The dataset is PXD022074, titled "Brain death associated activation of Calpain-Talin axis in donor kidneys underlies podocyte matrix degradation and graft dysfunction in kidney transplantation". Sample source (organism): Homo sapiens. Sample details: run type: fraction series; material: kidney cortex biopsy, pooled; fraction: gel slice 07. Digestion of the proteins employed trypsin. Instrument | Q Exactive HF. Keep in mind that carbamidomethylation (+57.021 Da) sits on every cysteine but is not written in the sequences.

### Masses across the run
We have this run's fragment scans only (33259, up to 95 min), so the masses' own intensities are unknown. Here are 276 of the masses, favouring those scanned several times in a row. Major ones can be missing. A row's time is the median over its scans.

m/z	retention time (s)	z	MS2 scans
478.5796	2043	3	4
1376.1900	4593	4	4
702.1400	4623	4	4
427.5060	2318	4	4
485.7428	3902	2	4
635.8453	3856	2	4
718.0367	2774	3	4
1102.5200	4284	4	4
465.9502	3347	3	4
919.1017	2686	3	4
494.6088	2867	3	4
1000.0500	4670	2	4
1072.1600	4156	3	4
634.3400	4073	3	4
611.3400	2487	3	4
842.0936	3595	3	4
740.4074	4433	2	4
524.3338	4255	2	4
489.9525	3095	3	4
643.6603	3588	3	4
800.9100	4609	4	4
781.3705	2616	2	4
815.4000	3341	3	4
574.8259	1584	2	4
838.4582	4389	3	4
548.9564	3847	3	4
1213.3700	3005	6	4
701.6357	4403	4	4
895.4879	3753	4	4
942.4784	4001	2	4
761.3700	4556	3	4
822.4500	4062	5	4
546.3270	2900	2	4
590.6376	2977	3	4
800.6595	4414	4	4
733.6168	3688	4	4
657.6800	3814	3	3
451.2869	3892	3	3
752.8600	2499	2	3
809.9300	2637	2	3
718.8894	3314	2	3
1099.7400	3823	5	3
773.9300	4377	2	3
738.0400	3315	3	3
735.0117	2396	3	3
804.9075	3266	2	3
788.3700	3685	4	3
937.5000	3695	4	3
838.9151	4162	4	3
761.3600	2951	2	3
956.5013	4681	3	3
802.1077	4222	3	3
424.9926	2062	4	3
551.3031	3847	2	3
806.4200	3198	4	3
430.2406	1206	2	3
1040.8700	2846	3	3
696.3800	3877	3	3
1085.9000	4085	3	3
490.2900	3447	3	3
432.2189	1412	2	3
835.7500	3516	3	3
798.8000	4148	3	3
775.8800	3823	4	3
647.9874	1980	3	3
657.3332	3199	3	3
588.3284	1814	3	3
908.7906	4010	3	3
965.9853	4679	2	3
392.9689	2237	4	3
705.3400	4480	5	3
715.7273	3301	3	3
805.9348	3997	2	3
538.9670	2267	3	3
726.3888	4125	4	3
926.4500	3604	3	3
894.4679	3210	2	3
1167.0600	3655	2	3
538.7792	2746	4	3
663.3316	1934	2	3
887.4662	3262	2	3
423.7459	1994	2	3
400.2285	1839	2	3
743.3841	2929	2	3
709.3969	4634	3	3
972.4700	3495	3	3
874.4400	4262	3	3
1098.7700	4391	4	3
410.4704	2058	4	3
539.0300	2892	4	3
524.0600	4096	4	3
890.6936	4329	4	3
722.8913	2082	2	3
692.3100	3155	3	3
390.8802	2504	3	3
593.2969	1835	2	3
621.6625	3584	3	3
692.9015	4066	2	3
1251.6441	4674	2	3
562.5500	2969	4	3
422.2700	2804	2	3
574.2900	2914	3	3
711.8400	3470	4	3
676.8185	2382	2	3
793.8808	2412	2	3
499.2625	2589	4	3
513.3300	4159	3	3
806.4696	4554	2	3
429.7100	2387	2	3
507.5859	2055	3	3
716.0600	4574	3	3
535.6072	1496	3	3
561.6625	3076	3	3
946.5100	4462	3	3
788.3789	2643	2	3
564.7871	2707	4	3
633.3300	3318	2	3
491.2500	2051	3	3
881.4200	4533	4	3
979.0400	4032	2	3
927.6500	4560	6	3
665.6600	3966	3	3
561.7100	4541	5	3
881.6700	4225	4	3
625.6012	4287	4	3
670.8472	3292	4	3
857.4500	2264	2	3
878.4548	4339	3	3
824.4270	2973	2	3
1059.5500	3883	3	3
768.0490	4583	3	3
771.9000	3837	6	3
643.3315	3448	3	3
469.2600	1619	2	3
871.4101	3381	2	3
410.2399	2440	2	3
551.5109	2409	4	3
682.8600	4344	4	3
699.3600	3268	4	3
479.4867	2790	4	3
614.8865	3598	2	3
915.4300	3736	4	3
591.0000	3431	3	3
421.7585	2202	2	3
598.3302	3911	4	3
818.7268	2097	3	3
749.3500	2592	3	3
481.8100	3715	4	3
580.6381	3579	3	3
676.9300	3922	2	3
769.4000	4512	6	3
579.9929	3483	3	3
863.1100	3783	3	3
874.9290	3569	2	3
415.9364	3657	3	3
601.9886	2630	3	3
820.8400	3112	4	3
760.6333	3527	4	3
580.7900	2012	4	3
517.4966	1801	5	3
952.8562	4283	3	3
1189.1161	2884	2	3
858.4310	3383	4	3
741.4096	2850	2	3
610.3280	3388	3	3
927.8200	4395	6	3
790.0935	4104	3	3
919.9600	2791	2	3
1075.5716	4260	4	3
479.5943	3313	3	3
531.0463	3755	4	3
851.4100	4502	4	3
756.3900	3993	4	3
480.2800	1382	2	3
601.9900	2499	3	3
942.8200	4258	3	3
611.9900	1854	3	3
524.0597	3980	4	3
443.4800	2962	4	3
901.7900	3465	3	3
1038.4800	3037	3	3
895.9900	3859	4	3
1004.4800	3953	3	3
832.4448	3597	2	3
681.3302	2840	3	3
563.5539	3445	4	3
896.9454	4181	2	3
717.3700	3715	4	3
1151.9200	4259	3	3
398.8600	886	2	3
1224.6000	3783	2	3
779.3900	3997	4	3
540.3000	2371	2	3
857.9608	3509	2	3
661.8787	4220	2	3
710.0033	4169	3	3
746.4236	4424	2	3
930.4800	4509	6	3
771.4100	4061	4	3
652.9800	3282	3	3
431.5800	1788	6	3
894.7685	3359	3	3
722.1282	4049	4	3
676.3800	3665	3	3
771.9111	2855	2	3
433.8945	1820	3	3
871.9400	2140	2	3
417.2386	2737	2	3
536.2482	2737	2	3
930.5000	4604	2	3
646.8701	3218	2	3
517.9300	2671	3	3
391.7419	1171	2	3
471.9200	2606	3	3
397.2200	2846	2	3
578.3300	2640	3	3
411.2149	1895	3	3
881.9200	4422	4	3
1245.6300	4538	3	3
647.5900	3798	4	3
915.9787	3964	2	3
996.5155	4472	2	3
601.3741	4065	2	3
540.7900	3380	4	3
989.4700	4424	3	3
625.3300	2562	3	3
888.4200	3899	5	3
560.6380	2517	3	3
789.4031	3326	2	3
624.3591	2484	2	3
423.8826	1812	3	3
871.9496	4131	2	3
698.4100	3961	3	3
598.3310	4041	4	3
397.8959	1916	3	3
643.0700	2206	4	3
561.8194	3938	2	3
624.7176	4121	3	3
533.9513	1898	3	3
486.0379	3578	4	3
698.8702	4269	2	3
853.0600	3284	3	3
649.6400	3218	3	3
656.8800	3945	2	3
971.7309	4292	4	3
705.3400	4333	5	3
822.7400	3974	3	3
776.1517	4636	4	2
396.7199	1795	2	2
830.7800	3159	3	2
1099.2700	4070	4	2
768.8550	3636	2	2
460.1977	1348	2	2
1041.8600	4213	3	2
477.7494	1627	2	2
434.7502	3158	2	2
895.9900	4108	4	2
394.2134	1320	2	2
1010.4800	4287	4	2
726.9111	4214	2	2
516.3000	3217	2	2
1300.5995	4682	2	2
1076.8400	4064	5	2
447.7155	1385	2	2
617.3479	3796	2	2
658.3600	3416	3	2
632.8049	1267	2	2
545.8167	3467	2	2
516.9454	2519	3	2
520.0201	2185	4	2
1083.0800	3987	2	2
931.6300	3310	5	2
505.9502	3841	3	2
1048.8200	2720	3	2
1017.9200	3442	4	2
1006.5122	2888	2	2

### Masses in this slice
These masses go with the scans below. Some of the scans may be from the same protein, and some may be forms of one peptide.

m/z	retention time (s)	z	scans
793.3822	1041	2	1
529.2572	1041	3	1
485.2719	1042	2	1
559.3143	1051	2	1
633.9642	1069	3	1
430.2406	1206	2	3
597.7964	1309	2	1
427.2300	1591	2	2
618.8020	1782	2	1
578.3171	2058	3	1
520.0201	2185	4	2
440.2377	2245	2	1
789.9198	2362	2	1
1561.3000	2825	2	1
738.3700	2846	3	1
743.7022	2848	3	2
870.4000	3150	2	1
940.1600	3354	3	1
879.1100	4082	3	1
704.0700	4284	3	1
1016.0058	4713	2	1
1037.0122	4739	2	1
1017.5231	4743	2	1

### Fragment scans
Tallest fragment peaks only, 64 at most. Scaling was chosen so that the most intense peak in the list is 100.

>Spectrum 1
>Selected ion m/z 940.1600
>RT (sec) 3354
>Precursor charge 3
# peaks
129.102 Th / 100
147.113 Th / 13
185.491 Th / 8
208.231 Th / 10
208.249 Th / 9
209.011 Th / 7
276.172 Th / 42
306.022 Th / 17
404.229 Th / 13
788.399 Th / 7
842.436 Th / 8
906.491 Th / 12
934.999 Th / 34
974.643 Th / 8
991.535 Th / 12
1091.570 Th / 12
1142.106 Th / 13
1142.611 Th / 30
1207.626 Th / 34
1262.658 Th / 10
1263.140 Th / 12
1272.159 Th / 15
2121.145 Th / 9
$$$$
Peak annotations: 129.102 [y1-H2O]; 147.113 [y1]; 276.172 [b2]; 404.229 [b3]; 788.399 [y7]; 906.491 [y17 2+]; 934.999 [y18 2+]; 991.535 [y19 2+]; 1091.570 [y21 2+]; 1142.106 [y22 2+]; 1142.611 [y11]; 1207.626 [y23 2+]; 1262.658 [y24-H2O 2+]; 1263.140 [y24-NH3 2+]
Top hit: FKQMTEAIGPSTIRDLAVAGPEMQVK selected as M+1
ID confidence: good, 90%
Protein: Major vault protein (MVP, Q14764)

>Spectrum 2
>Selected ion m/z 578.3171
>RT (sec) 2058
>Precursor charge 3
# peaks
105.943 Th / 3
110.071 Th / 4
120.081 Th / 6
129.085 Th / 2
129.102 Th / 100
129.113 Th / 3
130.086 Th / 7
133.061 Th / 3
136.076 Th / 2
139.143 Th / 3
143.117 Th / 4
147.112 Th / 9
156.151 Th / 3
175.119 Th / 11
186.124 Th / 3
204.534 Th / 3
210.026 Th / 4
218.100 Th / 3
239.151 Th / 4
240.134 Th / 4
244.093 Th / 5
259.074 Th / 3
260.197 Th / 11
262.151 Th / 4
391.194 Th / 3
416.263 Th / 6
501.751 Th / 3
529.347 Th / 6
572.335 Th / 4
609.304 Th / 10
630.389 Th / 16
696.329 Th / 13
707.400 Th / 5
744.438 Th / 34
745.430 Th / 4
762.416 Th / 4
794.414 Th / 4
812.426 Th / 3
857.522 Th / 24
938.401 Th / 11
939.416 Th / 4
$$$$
Peak annotations: 120.081 [b2-H2O 2+]; 129.085 [b2 2+]; 129.113 [immonium R]; 175.119 [y1]; 239.151 [b2-H2O]; 240.134 [b2-NH3]; 416.263 [y3]; 529.347 [y4]; 630.389 [y5]; 744.438 [y6]; 794.414 [y14-NH3 2+]; 812.426 [b8-CH4SO]; 857.522 [y7]
Top hit: KQM(+15.99)ADTGKLNTLLQR
ID confidence: firm, 99%
Protein: Heterogeneous nuclear ribonucleoprotein U (HNRNPU, Q00839)

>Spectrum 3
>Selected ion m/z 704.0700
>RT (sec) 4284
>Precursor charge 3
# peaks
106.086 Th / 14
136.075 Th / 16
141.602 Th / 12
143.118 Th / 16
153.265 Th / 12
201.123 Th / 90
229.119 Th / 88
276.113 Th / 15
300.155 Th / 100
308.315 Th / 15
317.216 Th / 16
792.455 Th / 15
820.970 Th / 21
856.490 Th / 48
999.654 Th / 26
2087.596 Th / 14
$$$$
Peak annotations: 201.123 [a2]; 229.119 [b2]; 300.155 [b3]; 317.216 [y3]; 792.455 [y14 2+]; 820.970 [y15 2+]; 856.490 [y16 2+]; 999.654 [y9]
Top hit: DLAVAGPEMQVKLLQSLGLK
ID confidence: good, 90%
Protein: Major vault protein (MVP, Q14764)

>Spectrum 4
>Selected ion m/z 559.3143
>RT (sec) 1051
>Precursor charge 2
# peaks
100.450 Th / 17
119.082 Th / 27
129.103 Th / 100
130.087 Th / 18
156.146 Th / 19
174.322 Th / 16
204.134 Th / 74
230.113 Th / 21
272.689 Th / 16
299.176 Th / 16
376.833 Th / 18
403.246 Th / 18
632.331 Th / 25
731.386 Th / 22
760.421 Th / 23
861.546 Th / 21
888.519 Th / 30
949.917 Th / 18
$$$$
Peak annotations: 129.103 [y1-H2O]; 130.087 [y1-NH3]; 204.134 [y2]; 230.113 [b2]; 632.331 [y6]; 760.421 [y7]; 888.519 [y8]
Top hit: TQKKAEVEGK
ID confidence: good, 90%
Protein: Heterogeneous nuclear ribonucleoprotein U (HNRNPU, Q00839)

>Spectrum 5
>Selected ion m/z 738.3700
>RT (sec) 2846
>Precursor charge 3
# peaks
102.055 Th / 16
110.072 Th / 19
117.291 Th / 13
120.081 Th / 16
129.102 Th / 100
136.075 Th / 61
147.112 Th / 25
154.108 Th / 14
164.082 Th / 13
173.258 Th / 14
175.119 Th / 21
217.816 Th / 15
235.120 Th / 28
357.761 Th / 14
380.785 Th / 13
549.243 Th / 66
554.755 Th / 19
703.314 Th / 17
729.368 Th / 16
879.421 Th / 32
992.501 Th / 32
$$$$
Peak annotations: 102.055 [immonium E]; 110.072 [immonium H]; 129.102 [y1-H2O]; 136.075 [immonium Y]; 147.112 [y1]; 164.082 [b1]; 235.120 [b2]; 549.243 [b5]; 554.755 [b10 2+]; 703.314 [b7]; 879.421 [y8]; 992.501 [y9]
Top hit: (+26.02)-HAAENPGKYNILGTNTIMDK
ID confidence: tentative, 40%
Lower-ranked matches: something unlisted (tentative, 60%)
Protein: Heterogeneous nuclear ribonucleoprotein U (HNRNPU, Q00839), if the peptide is right

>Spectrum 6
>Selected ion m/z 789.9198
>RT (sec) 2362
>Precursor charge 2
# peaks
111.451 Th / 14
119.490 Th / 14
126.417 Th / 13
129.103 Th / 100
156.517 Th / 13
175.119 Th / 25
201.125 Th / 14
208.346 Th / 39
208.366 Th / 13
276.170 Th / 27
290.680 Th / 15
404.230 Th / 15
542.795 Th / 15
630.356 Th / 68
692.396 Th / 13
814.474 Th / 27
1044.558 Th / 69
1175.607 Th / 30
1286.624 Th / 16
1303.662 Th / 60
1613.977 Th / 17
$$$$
Peak annotations: 175.119 [y1]; 276.170 [b2]; 404.230 [b3]; 630.356 [y6]; 814.474 [y8]; 1044.558 [y10]; 1175.607 [y11]; 1286.624 [y12-NH3]; 1303.662 [y12]
Top hit: FKQMTEAIGPSTIR
ID confidence: good, 90%
Protein: Major vault protein (MVP, Q14764)

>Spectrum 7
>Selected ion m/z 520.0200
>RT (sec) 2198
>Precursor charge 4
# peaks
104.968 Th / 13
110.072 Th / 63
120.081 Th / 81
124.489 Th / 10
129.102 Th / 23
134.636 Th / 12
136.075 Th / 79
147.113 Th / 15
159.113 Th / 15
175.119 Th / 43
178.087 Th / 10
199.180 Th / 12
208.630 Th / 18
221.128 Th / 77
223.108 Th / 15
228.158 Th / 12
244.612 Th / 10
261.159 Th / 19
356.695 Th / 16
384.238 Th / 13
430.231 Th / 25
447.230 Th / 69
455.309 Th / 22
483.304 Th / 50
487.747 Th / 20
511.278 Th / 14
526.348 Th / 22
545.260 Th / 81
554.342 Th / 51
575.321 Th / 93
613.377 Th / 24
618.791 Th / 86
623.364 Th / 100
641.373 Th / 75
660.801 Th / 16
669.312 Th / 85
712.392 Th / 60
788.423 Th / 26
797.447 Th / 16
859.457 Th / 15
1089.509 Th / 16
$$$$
Peak annotations: 110.072 [immonium H]; 120.081 [b2-NH3 2+]; 175.119 [y1]; 356.695 [y6 2+]; 384.238 [b4]; 430.231 [y7 2+]; 447.230 [y4]; 455.309 [a5]; 483.304 [b5]; 487.747 [y8 2+]; 526.348 [a6]; 545.260 [y9 2+]; 554.342 [b6]; 575.321 [y5]; 613.377 [a7]; 618.791 [y10 2+]; 623.364 [b7-H2O]; 641.373 [b7]; 660.801 [y11-NH3 2+]; 669.312 [y11 2+]; 712.392 [y6]; 859.457 [y7]; 1089.509 [y9]
Top hit: VRGAVASVTFDDFHKNSAR
ID confidence: firm, 99%
Protein: Major vault protein (MVP, Q14764)

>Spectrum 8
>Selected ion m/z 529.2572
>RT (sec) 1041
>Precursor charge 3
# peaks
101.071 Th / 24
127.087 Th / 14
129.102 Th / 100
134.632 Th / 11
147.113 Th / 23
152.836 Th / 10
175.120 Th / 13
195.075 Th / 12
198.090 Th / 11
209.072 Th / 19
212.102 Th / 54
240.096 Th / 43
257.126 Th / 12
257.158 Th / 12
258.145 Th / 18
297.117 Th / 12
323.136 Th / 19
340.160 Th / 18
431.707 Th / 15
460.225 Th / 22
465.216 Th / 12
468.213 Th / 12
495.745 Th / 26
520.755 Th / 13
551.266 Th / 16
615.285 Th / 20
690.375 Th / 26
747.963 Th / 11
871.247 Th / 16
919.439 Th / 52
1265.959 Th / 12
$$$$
Peak annotations: 101.071 [immonium Q]; 127.087 [a1]; 129.102 [y1-H2O]; 147.113 [y1]; 195.075 [b2-NH3]; 212.102 [b2]; 257.158 [y2-H2O]; 258.145 [y2-NH3]; 323.136 [b3-NH3]; 340.160 [b3]; 460.225 [y9 2+]; 468.213 [b4]; 495.745 [y10 2+]; 551.266 [y11-NH3 2+]; 615.285 [y12-NH3 2+]; 690.375 [y6]; 919.439 [y9]
Top hit: (+26.02)-QGQQQAGGDGKTEQK
ID confidence: good, 90%
Protein: a variant or close relative of Heterogeneous nuclear ribonucleoprotein U (HNRNPU, Q00839)

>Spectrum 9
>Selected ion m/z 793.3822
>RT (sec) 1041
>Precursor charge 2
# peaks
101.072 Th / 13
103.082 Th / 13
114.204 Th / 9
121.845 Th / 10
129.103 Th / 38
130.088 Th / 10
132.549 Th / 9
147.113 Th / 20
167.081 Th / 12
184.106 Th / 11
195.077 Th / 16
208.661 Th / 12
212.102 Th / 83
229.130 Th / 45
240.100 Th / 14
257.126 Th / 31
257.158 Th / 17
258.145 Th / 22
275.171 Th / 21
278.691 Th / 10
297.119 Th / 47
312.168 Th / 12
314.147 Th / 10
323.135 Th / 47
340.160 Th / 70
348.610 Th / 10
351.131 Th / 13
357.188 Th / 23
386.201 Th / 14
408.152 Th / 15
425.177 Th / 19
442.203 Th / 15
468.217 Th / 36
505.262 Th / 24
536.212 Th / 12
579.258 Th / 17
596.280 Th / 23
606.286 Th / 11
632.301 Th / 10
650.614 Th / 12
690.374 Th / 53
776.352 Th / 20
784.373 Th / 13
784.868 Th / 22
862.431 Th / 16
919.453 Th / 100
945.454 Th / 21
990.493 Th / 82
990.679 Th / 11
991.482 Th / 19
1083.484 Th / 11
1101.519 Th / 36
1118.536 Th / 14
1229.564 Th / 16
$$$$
The same neutral mass as scan 8, in a different charge state and at about the same time. The peaks in common include that scan's b2, b3, b4, y1, y6 and y9.
Peak annotations: 101.072 [immonium Q]; 129.103 [y1-H2O]; 130.088 [y1-NH3]; 147.113 [y1]; 184.106 [a2]; 195.077 [b2-NH3]; 212.102 [b2]; 229.130 [int. QQ-CO]; 257.126 [int. QQ]; 258.145 [y2-NH3]; 275.171 [y2]; 312.168 [a3]; 314.147 [int. GQQ]; 323.135 [b3-NH3]; 340.160 [b3]; 386.201 [y3-H2O]; 442.203 [int. GQQQ]; 468.217 [b4]; 505.262 [y4]; 579.258 [b5-NH3]; 596.280 [b5]; 690.374 [y6]; 784.373 [parent-H2O 2+]; 784.868 [parent-NH3 2+]; 862.431 [y8]; 919.453 [y9]; 990.493 [y10]; 1101.519 [y11-NH3]; 1118.536 [y11]; 1229.564 [y12-NH3]
Top hit: (+26.02)-QGQQQAGGDGKTEQK
ID confidence: good, 90%
Protein: a variant or close relative of Heterogeneous nuclear ribonucleoprotein U (HNRNPU, Q00839)

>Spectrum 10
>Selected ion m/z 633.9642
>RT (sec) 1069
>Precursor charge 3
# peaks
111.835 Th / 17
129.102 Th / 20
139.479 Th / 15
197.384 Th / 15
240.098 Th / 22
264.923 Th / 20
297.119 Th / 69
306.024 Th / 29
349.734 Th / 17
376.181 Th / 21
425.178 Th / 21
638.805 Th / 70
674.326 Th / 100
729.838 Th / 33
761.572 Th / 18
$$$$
Peak annotations: 129.102 [y1-H2O]; 297.119 [b3]; 376.181 [y4]; 425.178 [b4]; 638.805 [y13 2+]; 674.326 [y14 2+]; 729.838 [y15-NH3 2+]
Top hit: (-17.03)-QGQQQAGGDGKTEQKGGDK
ID confidence: good, 90%
Protein: a variant or close relative of Heterogeneous nuclear ribonucleoprotein U (HNRNPU, Q00839)

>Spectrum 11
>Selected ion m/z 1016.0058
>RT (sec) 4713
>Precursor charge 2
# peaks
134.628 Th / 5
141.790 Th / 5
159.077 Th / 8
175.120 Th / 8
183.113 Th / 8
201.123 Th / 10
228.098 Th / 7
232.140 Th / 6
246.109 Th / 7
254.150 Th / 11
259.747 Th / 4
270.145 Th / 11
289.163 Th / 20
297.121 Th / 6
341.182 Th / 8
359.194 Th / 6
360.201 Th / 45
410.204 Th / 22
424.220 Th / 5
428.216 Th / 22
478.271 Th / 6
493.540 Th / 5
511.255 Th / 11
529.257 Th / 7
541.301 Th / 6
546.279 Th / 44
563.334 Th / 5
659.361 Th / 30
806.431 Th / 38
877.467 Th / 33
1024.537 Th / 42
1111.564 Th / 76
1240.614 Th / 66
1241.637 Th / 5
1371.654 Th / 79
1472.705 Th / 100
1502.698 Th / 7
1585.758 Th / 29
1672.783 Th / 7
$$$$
Peak annotations: 159.077 [int. SA]; 175.120 [y1]; 183.113 [b2-H2O]; 201.123 [b2]; 228.098 [int. SAS-H2O]; 232.140 [y2]; 246.109 [int. SAS]; 254.150 [b3-H2O]; 289.163 [y3]; 341.182 [b4-H2O]; 359.194 [b4]; 360.201 [y4]; 428.216 [b5-H2O]; 529.257 [y5-NH3]; 541.301 [b6-H2O]; 546.279 [y5]; 659.361 [y6]; 806.431 [y7]; 877.467 [y8]; 1024.537 [y9]; 1111.564 [y10]; 1240.614 [y11]; 1371.654 [y12]; 1472.705 [y13]; 1585.758 [y14]
Top hit: LSASSLTMESFAFLWAGGR
ID confidence: firm, 99%
Protein: Heterogeneous nuclear ribonucleoprotein U (HNRNPU, Q00839)

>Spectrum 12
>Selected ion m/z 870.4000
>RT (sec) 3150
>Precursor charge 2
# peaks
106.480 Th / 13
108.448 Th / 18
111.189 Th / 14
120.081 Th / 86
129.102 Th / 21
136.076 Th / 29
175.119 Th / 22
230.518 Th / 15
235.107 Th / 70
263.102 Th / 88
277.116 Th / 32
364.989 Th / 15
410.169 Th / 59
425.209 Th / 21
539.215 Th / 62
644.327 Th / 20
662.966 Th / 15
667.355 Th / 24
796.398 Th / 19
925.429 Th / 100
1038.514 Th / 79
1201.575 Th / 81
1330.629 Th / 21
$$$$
Peak annotations: 120.081 [immonium F]; 136.076 [immonium Y]; 175.119 [y1]; 235.107 [a2]; 263.102 [b2]; 277.116 [int. FE]; 410.169 [b3]; 425.209 [y3]; 539.215 [b4]; 667.355 [y5]; 796.398 [y6]; 925.429 [y7]; 1038.514 [y8]; 1201.575 [y9]; 1330.629 [y10]
Top hit: (+42.01)-GYFEYIEENKYSR
ID confidence: good, 90%
Protein: Heterogeneous nuclear ribonucleoprotein U (HNRNPU, Q00839)

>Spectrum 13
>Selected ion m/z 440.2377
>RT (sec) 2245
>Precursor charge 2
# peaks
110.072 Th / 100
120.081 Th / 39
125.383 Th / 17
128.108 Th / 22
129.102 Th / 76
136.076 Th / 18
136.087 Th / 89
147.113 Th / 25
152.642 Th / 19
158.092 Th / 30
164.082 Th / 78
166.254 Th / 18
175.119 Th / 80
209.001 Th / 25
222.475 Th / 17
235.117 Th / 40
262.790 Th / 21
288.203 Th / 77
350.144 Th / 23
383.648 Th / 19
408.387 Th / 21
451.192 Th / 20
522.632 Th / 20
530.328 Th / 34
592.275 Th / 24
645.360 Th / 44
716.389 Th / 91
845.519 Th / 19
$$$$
Peak annotations: 110.072 [immonium H]; 136.087 [a1]; 158.092 [y1-NH3]; 164.082 [b1]; 175.119 [y1]; 235.117 [b2]; 288.203 [y2]; 350.144 [b3]; 530.328 [y4]; 592.275 [b5]; 645.360 [y5]; 716.389 [y6]
Top hit: (+26.02)-HADLEIR
ID confidence: good, 85%
Lower-ranked matches: something unlisted (speculative, 15%)
Protein: Major vault protein (MVP, Q14764)

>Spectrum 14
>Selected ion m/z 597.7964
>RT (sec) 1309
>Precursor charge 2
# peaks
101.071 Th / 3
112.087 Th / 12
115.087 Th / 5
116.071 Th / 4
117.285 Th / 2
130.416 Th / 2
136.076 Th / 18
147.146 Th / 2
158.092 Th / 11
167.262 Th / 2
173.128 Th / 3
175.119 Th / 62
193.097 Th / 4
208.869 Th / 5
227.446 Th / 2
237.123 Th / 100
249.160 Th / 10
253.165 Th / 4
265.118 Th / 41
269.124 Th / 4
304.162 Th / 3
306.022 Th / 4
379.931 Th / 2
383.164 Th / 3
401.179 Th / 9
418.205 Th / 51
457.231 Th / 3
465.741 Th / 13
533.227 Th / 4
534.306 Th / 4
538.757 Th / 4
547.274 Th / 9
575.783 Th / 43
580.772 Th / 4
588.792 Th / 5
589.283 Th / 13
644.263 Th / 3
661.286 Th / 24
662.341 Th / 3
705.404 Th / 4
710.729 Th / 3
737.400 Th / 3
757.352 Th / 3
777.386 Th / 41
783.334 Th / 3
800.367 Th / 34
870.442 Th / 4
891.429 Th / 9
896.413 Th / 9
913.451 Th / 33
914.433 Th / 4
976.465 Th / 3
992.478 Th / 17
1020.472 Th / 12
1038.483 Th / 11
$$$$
Peak annotations: 101.071 [immonium Q]; 112.087 [immonium R-NH3]; 136.076 [immonium Y]; 158.092 [y1-NH3]; 175.119 [y1]; 237.123 [a2]; 265.118 [b2]; 304.162 [y2]; 401.179 [y3-NH3]; 418.205 [y3]; 457.231 [y7-NH3 2+]; 465.741 [y7 2+]; 533.227 [y4]; 534.306 [b4]; 538.757 [y8-NH3 2+]; 547.274 [y8 2+]; 588.792 [parent-H2O 2+]; 589.283 [parent-NH3 2+]; 644.263 [y5-NH3]; 661.286 [y5]; 777.386 [b6]; 800.367 [y6-NH3]; 891.429 [b7]; 913.451 [y7-NH3]; 992.478 [a8]; 1020.472 [b8]
Top hit: TYIRQDNER
ID confidence: firm, 99%
Protein: Major vault protein (MVP, Q14764)

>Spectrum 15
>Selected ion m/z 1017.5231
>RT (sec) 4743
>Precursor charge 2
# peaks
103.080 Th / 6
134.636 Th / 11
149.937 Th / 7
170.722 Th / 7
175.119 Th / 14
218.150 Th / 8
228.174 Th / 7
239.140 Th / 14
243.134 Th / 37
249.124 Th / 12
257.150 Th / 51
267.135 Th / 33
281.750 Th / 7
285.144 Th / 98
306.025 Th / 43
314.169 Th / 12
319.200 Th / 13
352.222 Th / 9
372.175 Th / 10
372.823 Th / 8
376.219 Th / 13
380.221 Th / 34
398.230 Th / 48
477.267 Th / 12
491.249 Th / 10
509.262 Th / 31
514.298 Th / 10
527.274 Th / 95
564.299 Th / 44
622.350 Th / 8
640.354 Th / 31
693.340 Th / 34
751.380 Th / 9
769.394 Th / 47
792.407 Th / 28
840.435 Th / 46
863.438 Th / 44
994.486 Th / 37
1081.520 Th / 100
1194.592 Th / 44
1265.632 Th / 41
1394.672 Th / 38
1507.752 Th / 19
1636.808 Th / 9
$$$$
Peak annotations: 218.150 [y2]; 243.134 [int. LE]; 257.150 [a2]; 267.135 [b2-H2O]; 285.144 [b2]; 314.169 [int. LEA]; 319.200 [y3]; 372.175 [int. ELE]; 376.219 [y4]; 380.221 [b3-H2O]; 398.230 [b3]; 477.267 [y5]; 509.262 [b4-H2O]; 527.274 [b4]; 564.299 [y6]; 622.350 [b5-H2O]; 640.354 [b5]; 693.340 [y7]; 751.380 [b6-H2O]; 769.394 [b6]; 792.407 [y8]; 840.435 [b7]; 863.438 [y9]; 994.486 [y10]; 1081.520 [y11]; 1194.592 [y12]; 1265.632 [y13]; 1394.672 [y14]; 1507.752 [y15]; 1636.808 [y16]
Top hit: (+42.01)-ELLELEALSMAVESTGTAK
ID confidence: good, 85%
Lower-ranked matches: something unlisted (speculative, 15%)
Protein: Major vault protein (MVP, Q14764)

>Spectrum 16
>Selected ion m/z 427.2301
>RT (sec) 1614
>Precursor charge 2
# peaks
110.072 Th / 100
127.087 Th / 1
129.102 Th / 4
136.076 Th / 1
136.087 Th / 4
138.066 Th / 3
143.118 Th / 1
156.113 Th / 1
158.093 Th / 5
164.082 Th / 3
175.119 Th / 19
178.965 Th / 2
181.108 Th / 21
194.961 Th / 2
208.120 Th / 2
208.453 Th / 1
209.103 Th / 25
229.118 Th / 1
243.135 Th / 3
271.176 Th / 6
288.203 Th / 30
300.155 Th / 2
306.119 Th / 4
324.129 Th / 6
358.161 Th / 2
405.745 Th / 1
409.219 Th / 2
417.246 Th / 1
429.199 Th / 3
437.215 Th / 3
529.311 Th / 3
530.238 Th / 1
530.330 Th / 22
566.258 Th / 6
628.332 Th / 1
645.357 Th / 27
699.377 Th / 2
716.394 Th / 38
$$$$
Compared with scan 13, the neutral mass is about 26.02 Da lighter. Recurring here: scan 13's y1, y2, y4, y5 and y6. Moved by the same mass: that scan's b2 to 209.103, b3 to 324.129, b5 to 566.258.
Peak annotations: 110.072 [immonium H]; 158.093 [y1-NH3]; 175.119 [y1]; 181.108 [a2]; 209.103 [b2]; 229.118 [int. DL]; 243.135 [int. LE]; 271.176 [y2-NH3]; 288.203 [y2]; 300.155 [int. ADL]; 306.119 [b3-H2O]; 324.129 [b3]; 358.161 [int. DLE]; 409.219 [a4]; 417.246 [y3]; 429.199 [int. ADLE]; 437.215 [b4]; 530.330 [y4]; 566.258 [b5]; 628.332 [y5-NH3]; 645.357 [y5]; 716.394 [y6]
Top hit: HADLEIR
ID confidence: firm, 99%
Protein: Major vault protein (MVP, Q14764)

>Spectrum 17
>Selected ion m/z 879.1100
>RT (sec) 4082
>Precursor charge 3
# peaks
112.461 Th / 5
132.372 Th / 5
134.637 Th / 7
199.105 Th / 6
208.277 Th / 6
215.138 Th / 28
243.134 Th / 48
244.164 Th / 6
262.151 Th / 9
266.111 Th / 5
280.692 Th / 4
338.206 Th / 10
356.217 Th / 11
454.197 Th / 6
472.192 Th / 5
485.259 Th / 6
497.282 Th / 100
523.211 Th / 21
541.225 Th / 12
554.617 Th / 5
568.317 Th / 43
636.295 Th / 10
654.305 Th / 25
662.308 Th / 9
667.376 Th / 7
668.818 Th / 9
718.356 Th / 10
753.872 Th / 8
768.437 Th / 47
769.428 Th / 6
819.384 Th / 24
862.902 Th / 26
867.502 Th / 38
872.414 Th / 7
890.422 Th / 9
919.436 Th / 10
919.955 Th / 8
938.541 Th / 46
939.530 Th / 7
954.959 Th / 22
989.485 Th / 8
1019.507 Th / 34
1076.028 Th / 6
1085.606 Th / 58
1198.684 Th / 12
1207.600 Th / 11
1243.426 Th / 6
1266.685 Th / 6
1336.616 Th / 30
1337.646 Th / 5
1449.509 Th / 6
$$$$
Peak annotations: 215.138 [a2]; 243.134 [b2]; 262.151 [y2]; 338.206 [b3-H2O]; 356.217 [b3]; 485.259 [b4]; 662.308 [y6]; 668.818 [y13 2+]; 718.356 [y14 2+]; 753.872 [y15 2+]; 819.384 [y16 2+]; 862.902 [y17 2+]; 919.436 [y18 2+]; 954.959 [y19 2+]; 1019.507 [y10]; 1076.028 [y21 2+]; 1207.600 [y12]; 1336.616 [y13]
Top hit: ELLELEALSMAVESTGTAKAEAESR
ID confidence: firm, 99%
Protein: Major vault protein (MVP, Q14764)

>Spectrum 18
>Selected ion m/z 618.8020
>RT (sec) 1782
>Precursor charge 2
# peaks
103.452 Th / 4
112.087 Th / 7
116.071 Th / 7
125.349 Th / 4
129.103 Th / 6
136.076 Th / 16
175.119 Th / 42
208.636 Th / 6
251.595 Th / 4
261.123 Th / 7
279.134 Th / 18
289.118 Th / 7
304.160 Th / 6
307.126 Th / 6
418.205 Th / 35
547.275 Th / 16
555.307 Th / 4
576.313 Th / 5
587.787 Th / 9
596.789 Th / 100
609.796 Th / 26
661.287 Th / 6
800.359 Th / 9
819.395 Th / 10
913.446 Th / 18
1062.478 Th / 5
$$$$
Against scan 14, the neutral mass is about 42.01 Da heavier. The peaks in common include that scan's y1, y2, y3, y5 and y8 2+. Moved by the same mass: that scan's b2 to 307.126, b4 to 576.313, b6 to 819.395, b8 to 1062.478.
Peak annotations: 112.087 [immonium R-NH3]; 116.071 [a1]; 136.076 [immonium Y]; 175.119 [y1]; 279.134 [a2]; 289.118 [b2-H2O]; 304.160 [y2]; 307.126 [b2]; 418.205 [y3]; 547.275 [y8 2+]; 576.313 [b4]; 609.796 [parent-H2O 2+]; 661.287 [y5]; 800.359 [y6-NH3]; 819.395 [b6]; 913.446 [y7-NH3]; 1062.478 [b8]
Top hit: (+42.01)-TYIRQDNER
ID confidence: good, 90%
Protein: Major vault protein (MVP, Q14764)

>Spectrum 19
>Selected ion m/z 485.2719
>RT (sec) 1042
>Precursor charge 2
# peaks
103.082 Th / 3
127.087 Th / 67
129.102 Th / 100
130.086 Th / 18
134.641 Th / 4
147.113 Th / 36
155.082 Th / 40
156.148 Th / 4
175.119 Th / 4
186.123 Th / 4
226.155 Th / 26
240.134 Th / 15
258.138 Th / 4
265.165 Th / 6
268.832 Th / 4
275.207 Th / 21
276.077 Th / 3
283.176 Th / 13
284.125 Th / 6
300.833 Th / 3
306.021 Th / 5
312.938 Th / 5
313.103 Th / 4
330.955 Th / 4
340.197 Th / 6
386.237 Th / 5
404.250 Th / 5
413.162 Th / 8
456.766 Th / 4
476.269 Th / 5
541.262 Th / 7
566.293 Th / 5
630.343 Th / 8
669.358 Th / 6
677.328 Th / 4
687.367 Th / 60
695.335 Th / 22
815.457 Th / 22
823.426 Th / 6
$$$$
Peak annotations: 127.087 [a2]; 129.102 [y1-H2O]; 130.086 [y1-NH3]; 147.113 [y1]; 155.082 [b2]; 186.123 [int. KG]; 226.155 [int. PK]; 265.165 [b3-H2O]; 275.207 [y2]; 283.176 [b3]; 284.125 [int. GPE]; 340.197 [b4]; 386.237 [y3-H2O]; 404.250 [y3]; 456.766 [y8 2+]; 476.269 [parent-H2O 2+]; 566.293 [b6]; 630.343 [y5]; 669.358 [y6-H2O]; 677.328 [b7-H2O]; 687.367 [y6]; 695.335 [b7]; 815.457 [y7]; 823.426 [b8]
Top hit: GPKGPEEKK
ID confidence: firm, 99%
Protein: Heterogeneous nuclear ribonucleoprotein U (HNRNPU, Q00839)

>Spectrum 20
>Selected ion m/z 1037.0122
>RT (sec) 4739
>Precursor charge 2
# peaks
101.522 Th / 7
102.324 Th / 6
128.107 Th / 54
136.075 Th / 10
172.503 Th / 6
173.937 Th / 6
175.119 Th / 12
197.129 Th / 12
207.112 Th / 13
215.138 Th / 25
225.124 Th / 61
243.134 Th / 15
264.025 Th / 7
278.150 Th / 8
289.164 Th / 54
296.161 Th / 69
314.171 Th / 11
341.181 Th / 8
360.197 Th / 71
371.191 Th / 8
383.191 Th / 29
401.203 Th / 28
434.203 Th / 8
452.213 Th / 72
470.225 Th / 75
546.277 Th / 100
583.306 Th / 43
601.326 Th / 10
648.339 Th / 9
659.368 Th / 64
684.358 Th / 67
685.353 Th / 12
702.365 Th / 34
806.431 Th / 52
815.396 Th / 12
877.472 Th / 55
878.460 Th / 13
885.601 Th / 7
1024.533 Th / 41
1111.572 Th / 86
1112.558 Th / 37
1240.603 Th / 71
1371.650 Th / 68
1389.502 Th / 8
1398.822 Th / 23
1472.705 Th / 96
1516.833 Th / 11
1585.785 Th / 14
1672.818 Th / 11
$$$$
Compared with scan 11, the neutral mass is about 42.01 Da heavier. Shared peaks include scan 11's y7, y8, y9, y10, y11, y12, y13 and y14. Moved by the same mass: scan 11's b2 to 243.134, b4 to 401.203.
Peak annotations: 128.107 [a1]; 175.119 [y1]; 215.138 [a2]; 225.124 [b2-H2O]; 243.134 [b2]; 289.164 [y3]; 296.161 [b3-H2O]; 314.171 [b3]; 360.197 [y4]; 383.191 [b4-H2O]; 401.203 [b4]; 470.225 [b5-H2O]; 546.277 [y5]; 583.306 [b6-H2O]; 601.326 [b6]; 659.368 [y6]; 684.358 [b7-H2O]; 702.365 [b7]; 806.431 [y7]; 815.396 [b8-H2O]; 877.472 [y8]; 1024.533 [y9]; 1111.572 [y10]; 1240.603 [y11]; 1371.650 [y12]; 1472.705 [y13]; 1585.785 [y14]; 1672.818 [y15]
Top hit: (+42.01)-LSASSLTMESFAFLWAGGR
ID confidence: good, 85%
Lower-ranked matches: something unlisted (speculative, 15%)
Protein: Heterogeneous nuclear ribonucleoprotein U (HNRNPU, Q00839)

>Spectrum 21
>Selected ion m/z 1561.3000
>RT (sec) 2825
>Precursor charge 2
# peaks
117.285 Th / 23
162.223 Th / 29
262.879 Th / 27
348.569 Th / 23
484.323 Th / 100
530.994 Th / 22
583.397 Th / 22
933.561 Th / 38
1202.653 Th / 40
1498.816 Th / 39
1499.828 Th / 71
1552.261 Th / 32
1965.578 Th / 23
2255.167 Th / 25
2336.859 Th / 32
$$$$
Peak annotations: 484.323 [y4]; 583.397 [y5]; 933.561 [y8]; 1202.653 [y11]; 1498.816 [y14]; 1499.828 [y14 isotope]
Top hit: VASGPSPGEGISPQSAQAPQAPGDNHVVPVLR selected as M+2
ID confidence: tentative, 55%
Lower-ranked matches: something unlisted (tentative, 45%)
Protein: Major vault protein (MVP, Q14764), if the peptide is right

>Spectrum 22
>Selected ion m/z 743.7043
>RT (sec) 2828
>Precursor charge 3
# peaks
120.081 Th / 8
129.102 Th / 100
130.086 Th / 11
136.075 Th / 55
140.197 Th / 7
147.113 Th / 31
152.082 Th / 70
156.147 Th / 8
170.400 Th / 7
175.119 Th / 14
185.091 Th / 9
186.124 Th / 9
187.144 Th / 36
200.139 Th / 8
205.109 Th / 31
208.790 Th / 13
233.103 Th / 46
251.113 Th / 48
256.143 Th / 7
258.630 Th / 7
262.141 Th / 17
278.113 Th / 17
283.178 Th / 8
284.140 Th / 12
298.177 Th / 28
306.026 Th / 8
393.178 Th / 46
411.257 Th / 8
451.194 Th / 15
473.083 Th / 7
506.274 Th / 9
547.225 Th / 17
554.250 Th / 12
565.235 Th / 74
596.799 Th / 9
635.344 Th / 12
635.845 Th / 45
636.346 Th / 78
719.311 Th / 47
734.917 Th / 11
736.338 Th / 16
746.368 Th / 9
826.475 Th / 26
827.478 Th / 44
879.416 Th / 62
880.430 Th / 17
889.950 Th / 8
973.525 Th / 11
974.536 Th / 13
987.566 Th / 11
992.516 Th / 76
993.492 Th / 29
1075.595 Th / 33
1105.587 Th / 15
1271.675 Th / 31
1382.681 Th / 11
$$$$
Peak annotations: 129.102 [y1-H2O]; 130.086 [y1-NH3]; 136.075 [immonium Y]; 147.113 [y1]; 152.082 [a1]; 186.124 [int. GK]; 233.103 [b2-H2O]; 251.113 [b2]; 262.141 [y2]; 278.113 [int. YN]; 283.178 [int. PGK]; 393.178 [y3]; 451.194 [b4]; 506.274 [y4]; 547.225 [b5-H2O]; 554.250 [b10-NH3 2+]; 565.235 [b5]; 719.311 [b7]; 746.368 [b14-NH3 2+]; 879.416 [y8]; 889.950 [y16 2+]; 992.516 [y9]; 1105.587 [y10]; 1382.681 [y12]
Top hit: (+42.01)-HAAENPGKYNILGTNTIMDK
ID confidence: good, 90%
Protein: Heterogeneous nuclear ribonucleoprotein U (HNRNPU, Q00839)

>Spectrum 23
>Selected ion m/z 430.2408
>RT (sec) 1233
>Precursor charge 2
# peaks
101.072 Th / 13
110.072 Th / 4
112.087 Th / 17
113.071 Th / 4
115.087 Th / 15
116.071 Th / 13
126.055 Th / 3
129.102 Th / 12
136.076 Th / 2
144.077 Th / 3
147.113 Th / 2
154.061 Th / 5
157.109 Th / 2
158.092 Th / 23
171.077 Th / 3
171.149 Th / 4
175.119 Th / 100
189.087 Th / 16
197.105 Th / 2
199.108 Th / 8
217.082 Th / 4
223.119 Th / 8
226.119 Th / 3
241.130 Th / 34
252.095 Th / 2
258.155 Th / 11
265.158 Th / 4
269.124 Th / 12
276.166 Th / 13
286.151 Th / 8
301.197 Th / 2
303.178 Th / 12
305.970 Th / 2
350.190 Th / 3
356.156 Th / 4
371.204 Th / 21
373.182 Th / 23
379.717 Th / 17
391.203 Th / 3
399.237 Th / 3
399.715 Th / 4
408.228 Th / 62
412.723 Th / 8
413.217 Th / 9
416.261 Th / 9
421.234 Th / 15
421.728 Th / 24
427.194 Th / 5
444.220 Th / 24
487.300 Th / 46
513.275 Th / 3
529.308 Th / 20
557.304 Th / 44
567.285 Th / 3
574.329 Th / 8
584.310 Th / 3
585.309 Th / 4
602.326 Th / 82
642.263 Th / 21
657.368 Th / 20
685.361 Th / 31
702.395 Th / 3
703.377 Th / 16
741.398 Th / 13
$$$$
Peak annotations: 101.072 [immonium Q]; 112.087 [immonium R-NH3]; 157.109 [y1-H2O]; 158.092 [y1-NH3]; 175.119 [y1]; 241.130 [b2-NH3]; 258.155 [b2]; 286.151 [y2-NH3]; 303.178 [y2]; 356.156 [b3-NH3]; 371.204 [y6-NH3 2+]; 373.182 [b3]; 379.717 [y6 2+]; 399.237 [y3-NH3]; 416.261 [y3]; 421.234 [parent-H2O 2+]; 421.728 [parent-NH3 2+]; 427.194 [b4-NH3]; 444.220 [b4]; 487.300 [y4]; 529.308 [a5]; 557.304 [b5]; 584.310 [y5-H2O]; 602.326 [y5]; 657.368 [a6]; 685.361 [b6]; 741.398 [y6-NH3]
Top hit: TRDALQR
ID confidence: firm, 99%
Protein: Major vault protein (MVP, Q14764)

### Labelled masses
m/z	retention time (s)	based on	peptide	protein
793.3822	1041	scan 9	(+26.02)-QGQQQAGGDGKTEQK	a variant or close relative of HNRNPU
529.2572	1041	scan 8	(+26.02)-QGQQQAGGDGKTEQK	a variant or close relative of HNRNPU
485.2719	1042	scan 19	GPKGPEEKK	HNRNPU
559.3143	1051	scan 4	TQKKAEVEGK	HNRNPU
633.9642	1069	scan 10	(-17.03)-QGQQQAGGDGKTEQKGGDK	a variant or close relative of HNRNPU
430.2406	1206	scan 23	TRDALQR	MVP
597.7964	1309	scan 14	TYIRQDNER	MVP
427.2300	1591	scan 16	HADLEIR	MVP
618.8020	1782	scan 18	(+42.01)-TYIRQDNER	MVP
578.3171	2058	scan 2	KQM(+15.99)ADTGKLNTLLQR	HNRNPU
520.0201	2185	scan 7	VRGAVASVTFDDFHKNSAR	MVP
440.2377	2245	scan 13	(+26.02)-HADLEIR	MVP
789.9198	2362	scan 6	FKQMTEAIGPSTIR	MVP
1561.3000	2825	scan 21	VASGPSPGEGISPQSAQAPQAPGDNHVVPVLR selected as M+2 (uncertain)	MVP, if the peptide is right
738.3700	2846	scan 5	(+26.02)-HAAENPGKYNILGTNTIMDK (only a guess)	HNRNPU, if the peptide is right
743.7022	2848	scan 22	(+42.01)-HAAENPGKYNILGTNTIMDK	HNRNPU
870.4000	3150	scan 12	(+42.01)-GYFEYIEENKYSR	HNRNPU
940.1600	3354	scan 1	FKQMTEAIGPSTIRDLAVAGPEMQVK selected as M+1	MVP
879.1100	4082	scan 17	ELLELEALSMAVESTGTAKAEAESR	MVP
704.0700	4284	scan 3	DLAVAGPEMQVKLLQSLGLK	MVP
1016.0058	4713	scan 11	LSASSLTMESFAFLWAGGR	HNRNPU
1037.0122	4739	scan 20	(+42.01)-LSASSLTMESFAFLWAGGR	HNRNPU
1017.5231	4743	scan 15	(+42.01)-ELLELEALSMAVESTGTAK	MVP

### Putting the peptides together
- Scans 1, 3, 6, 7, 13, 14, 15, 16, 17, 18 and 23: 9 peptides of Major vault protein (MVP, Q14764). These scans cover residues 34-42, 85-91, 579-597, 650-656, 705-729 and 795-828 of its 893 residues. Scan 21 may belong here too.
- Scans 2, 4, 8, 9, 10, 11, 12, 19, 20 and 22: 8 peptides of Heterogeneous nuclear ribonucleoprotein U (HNRNPU, Q00839) or of its close relatives. Scan 5 may belong here too.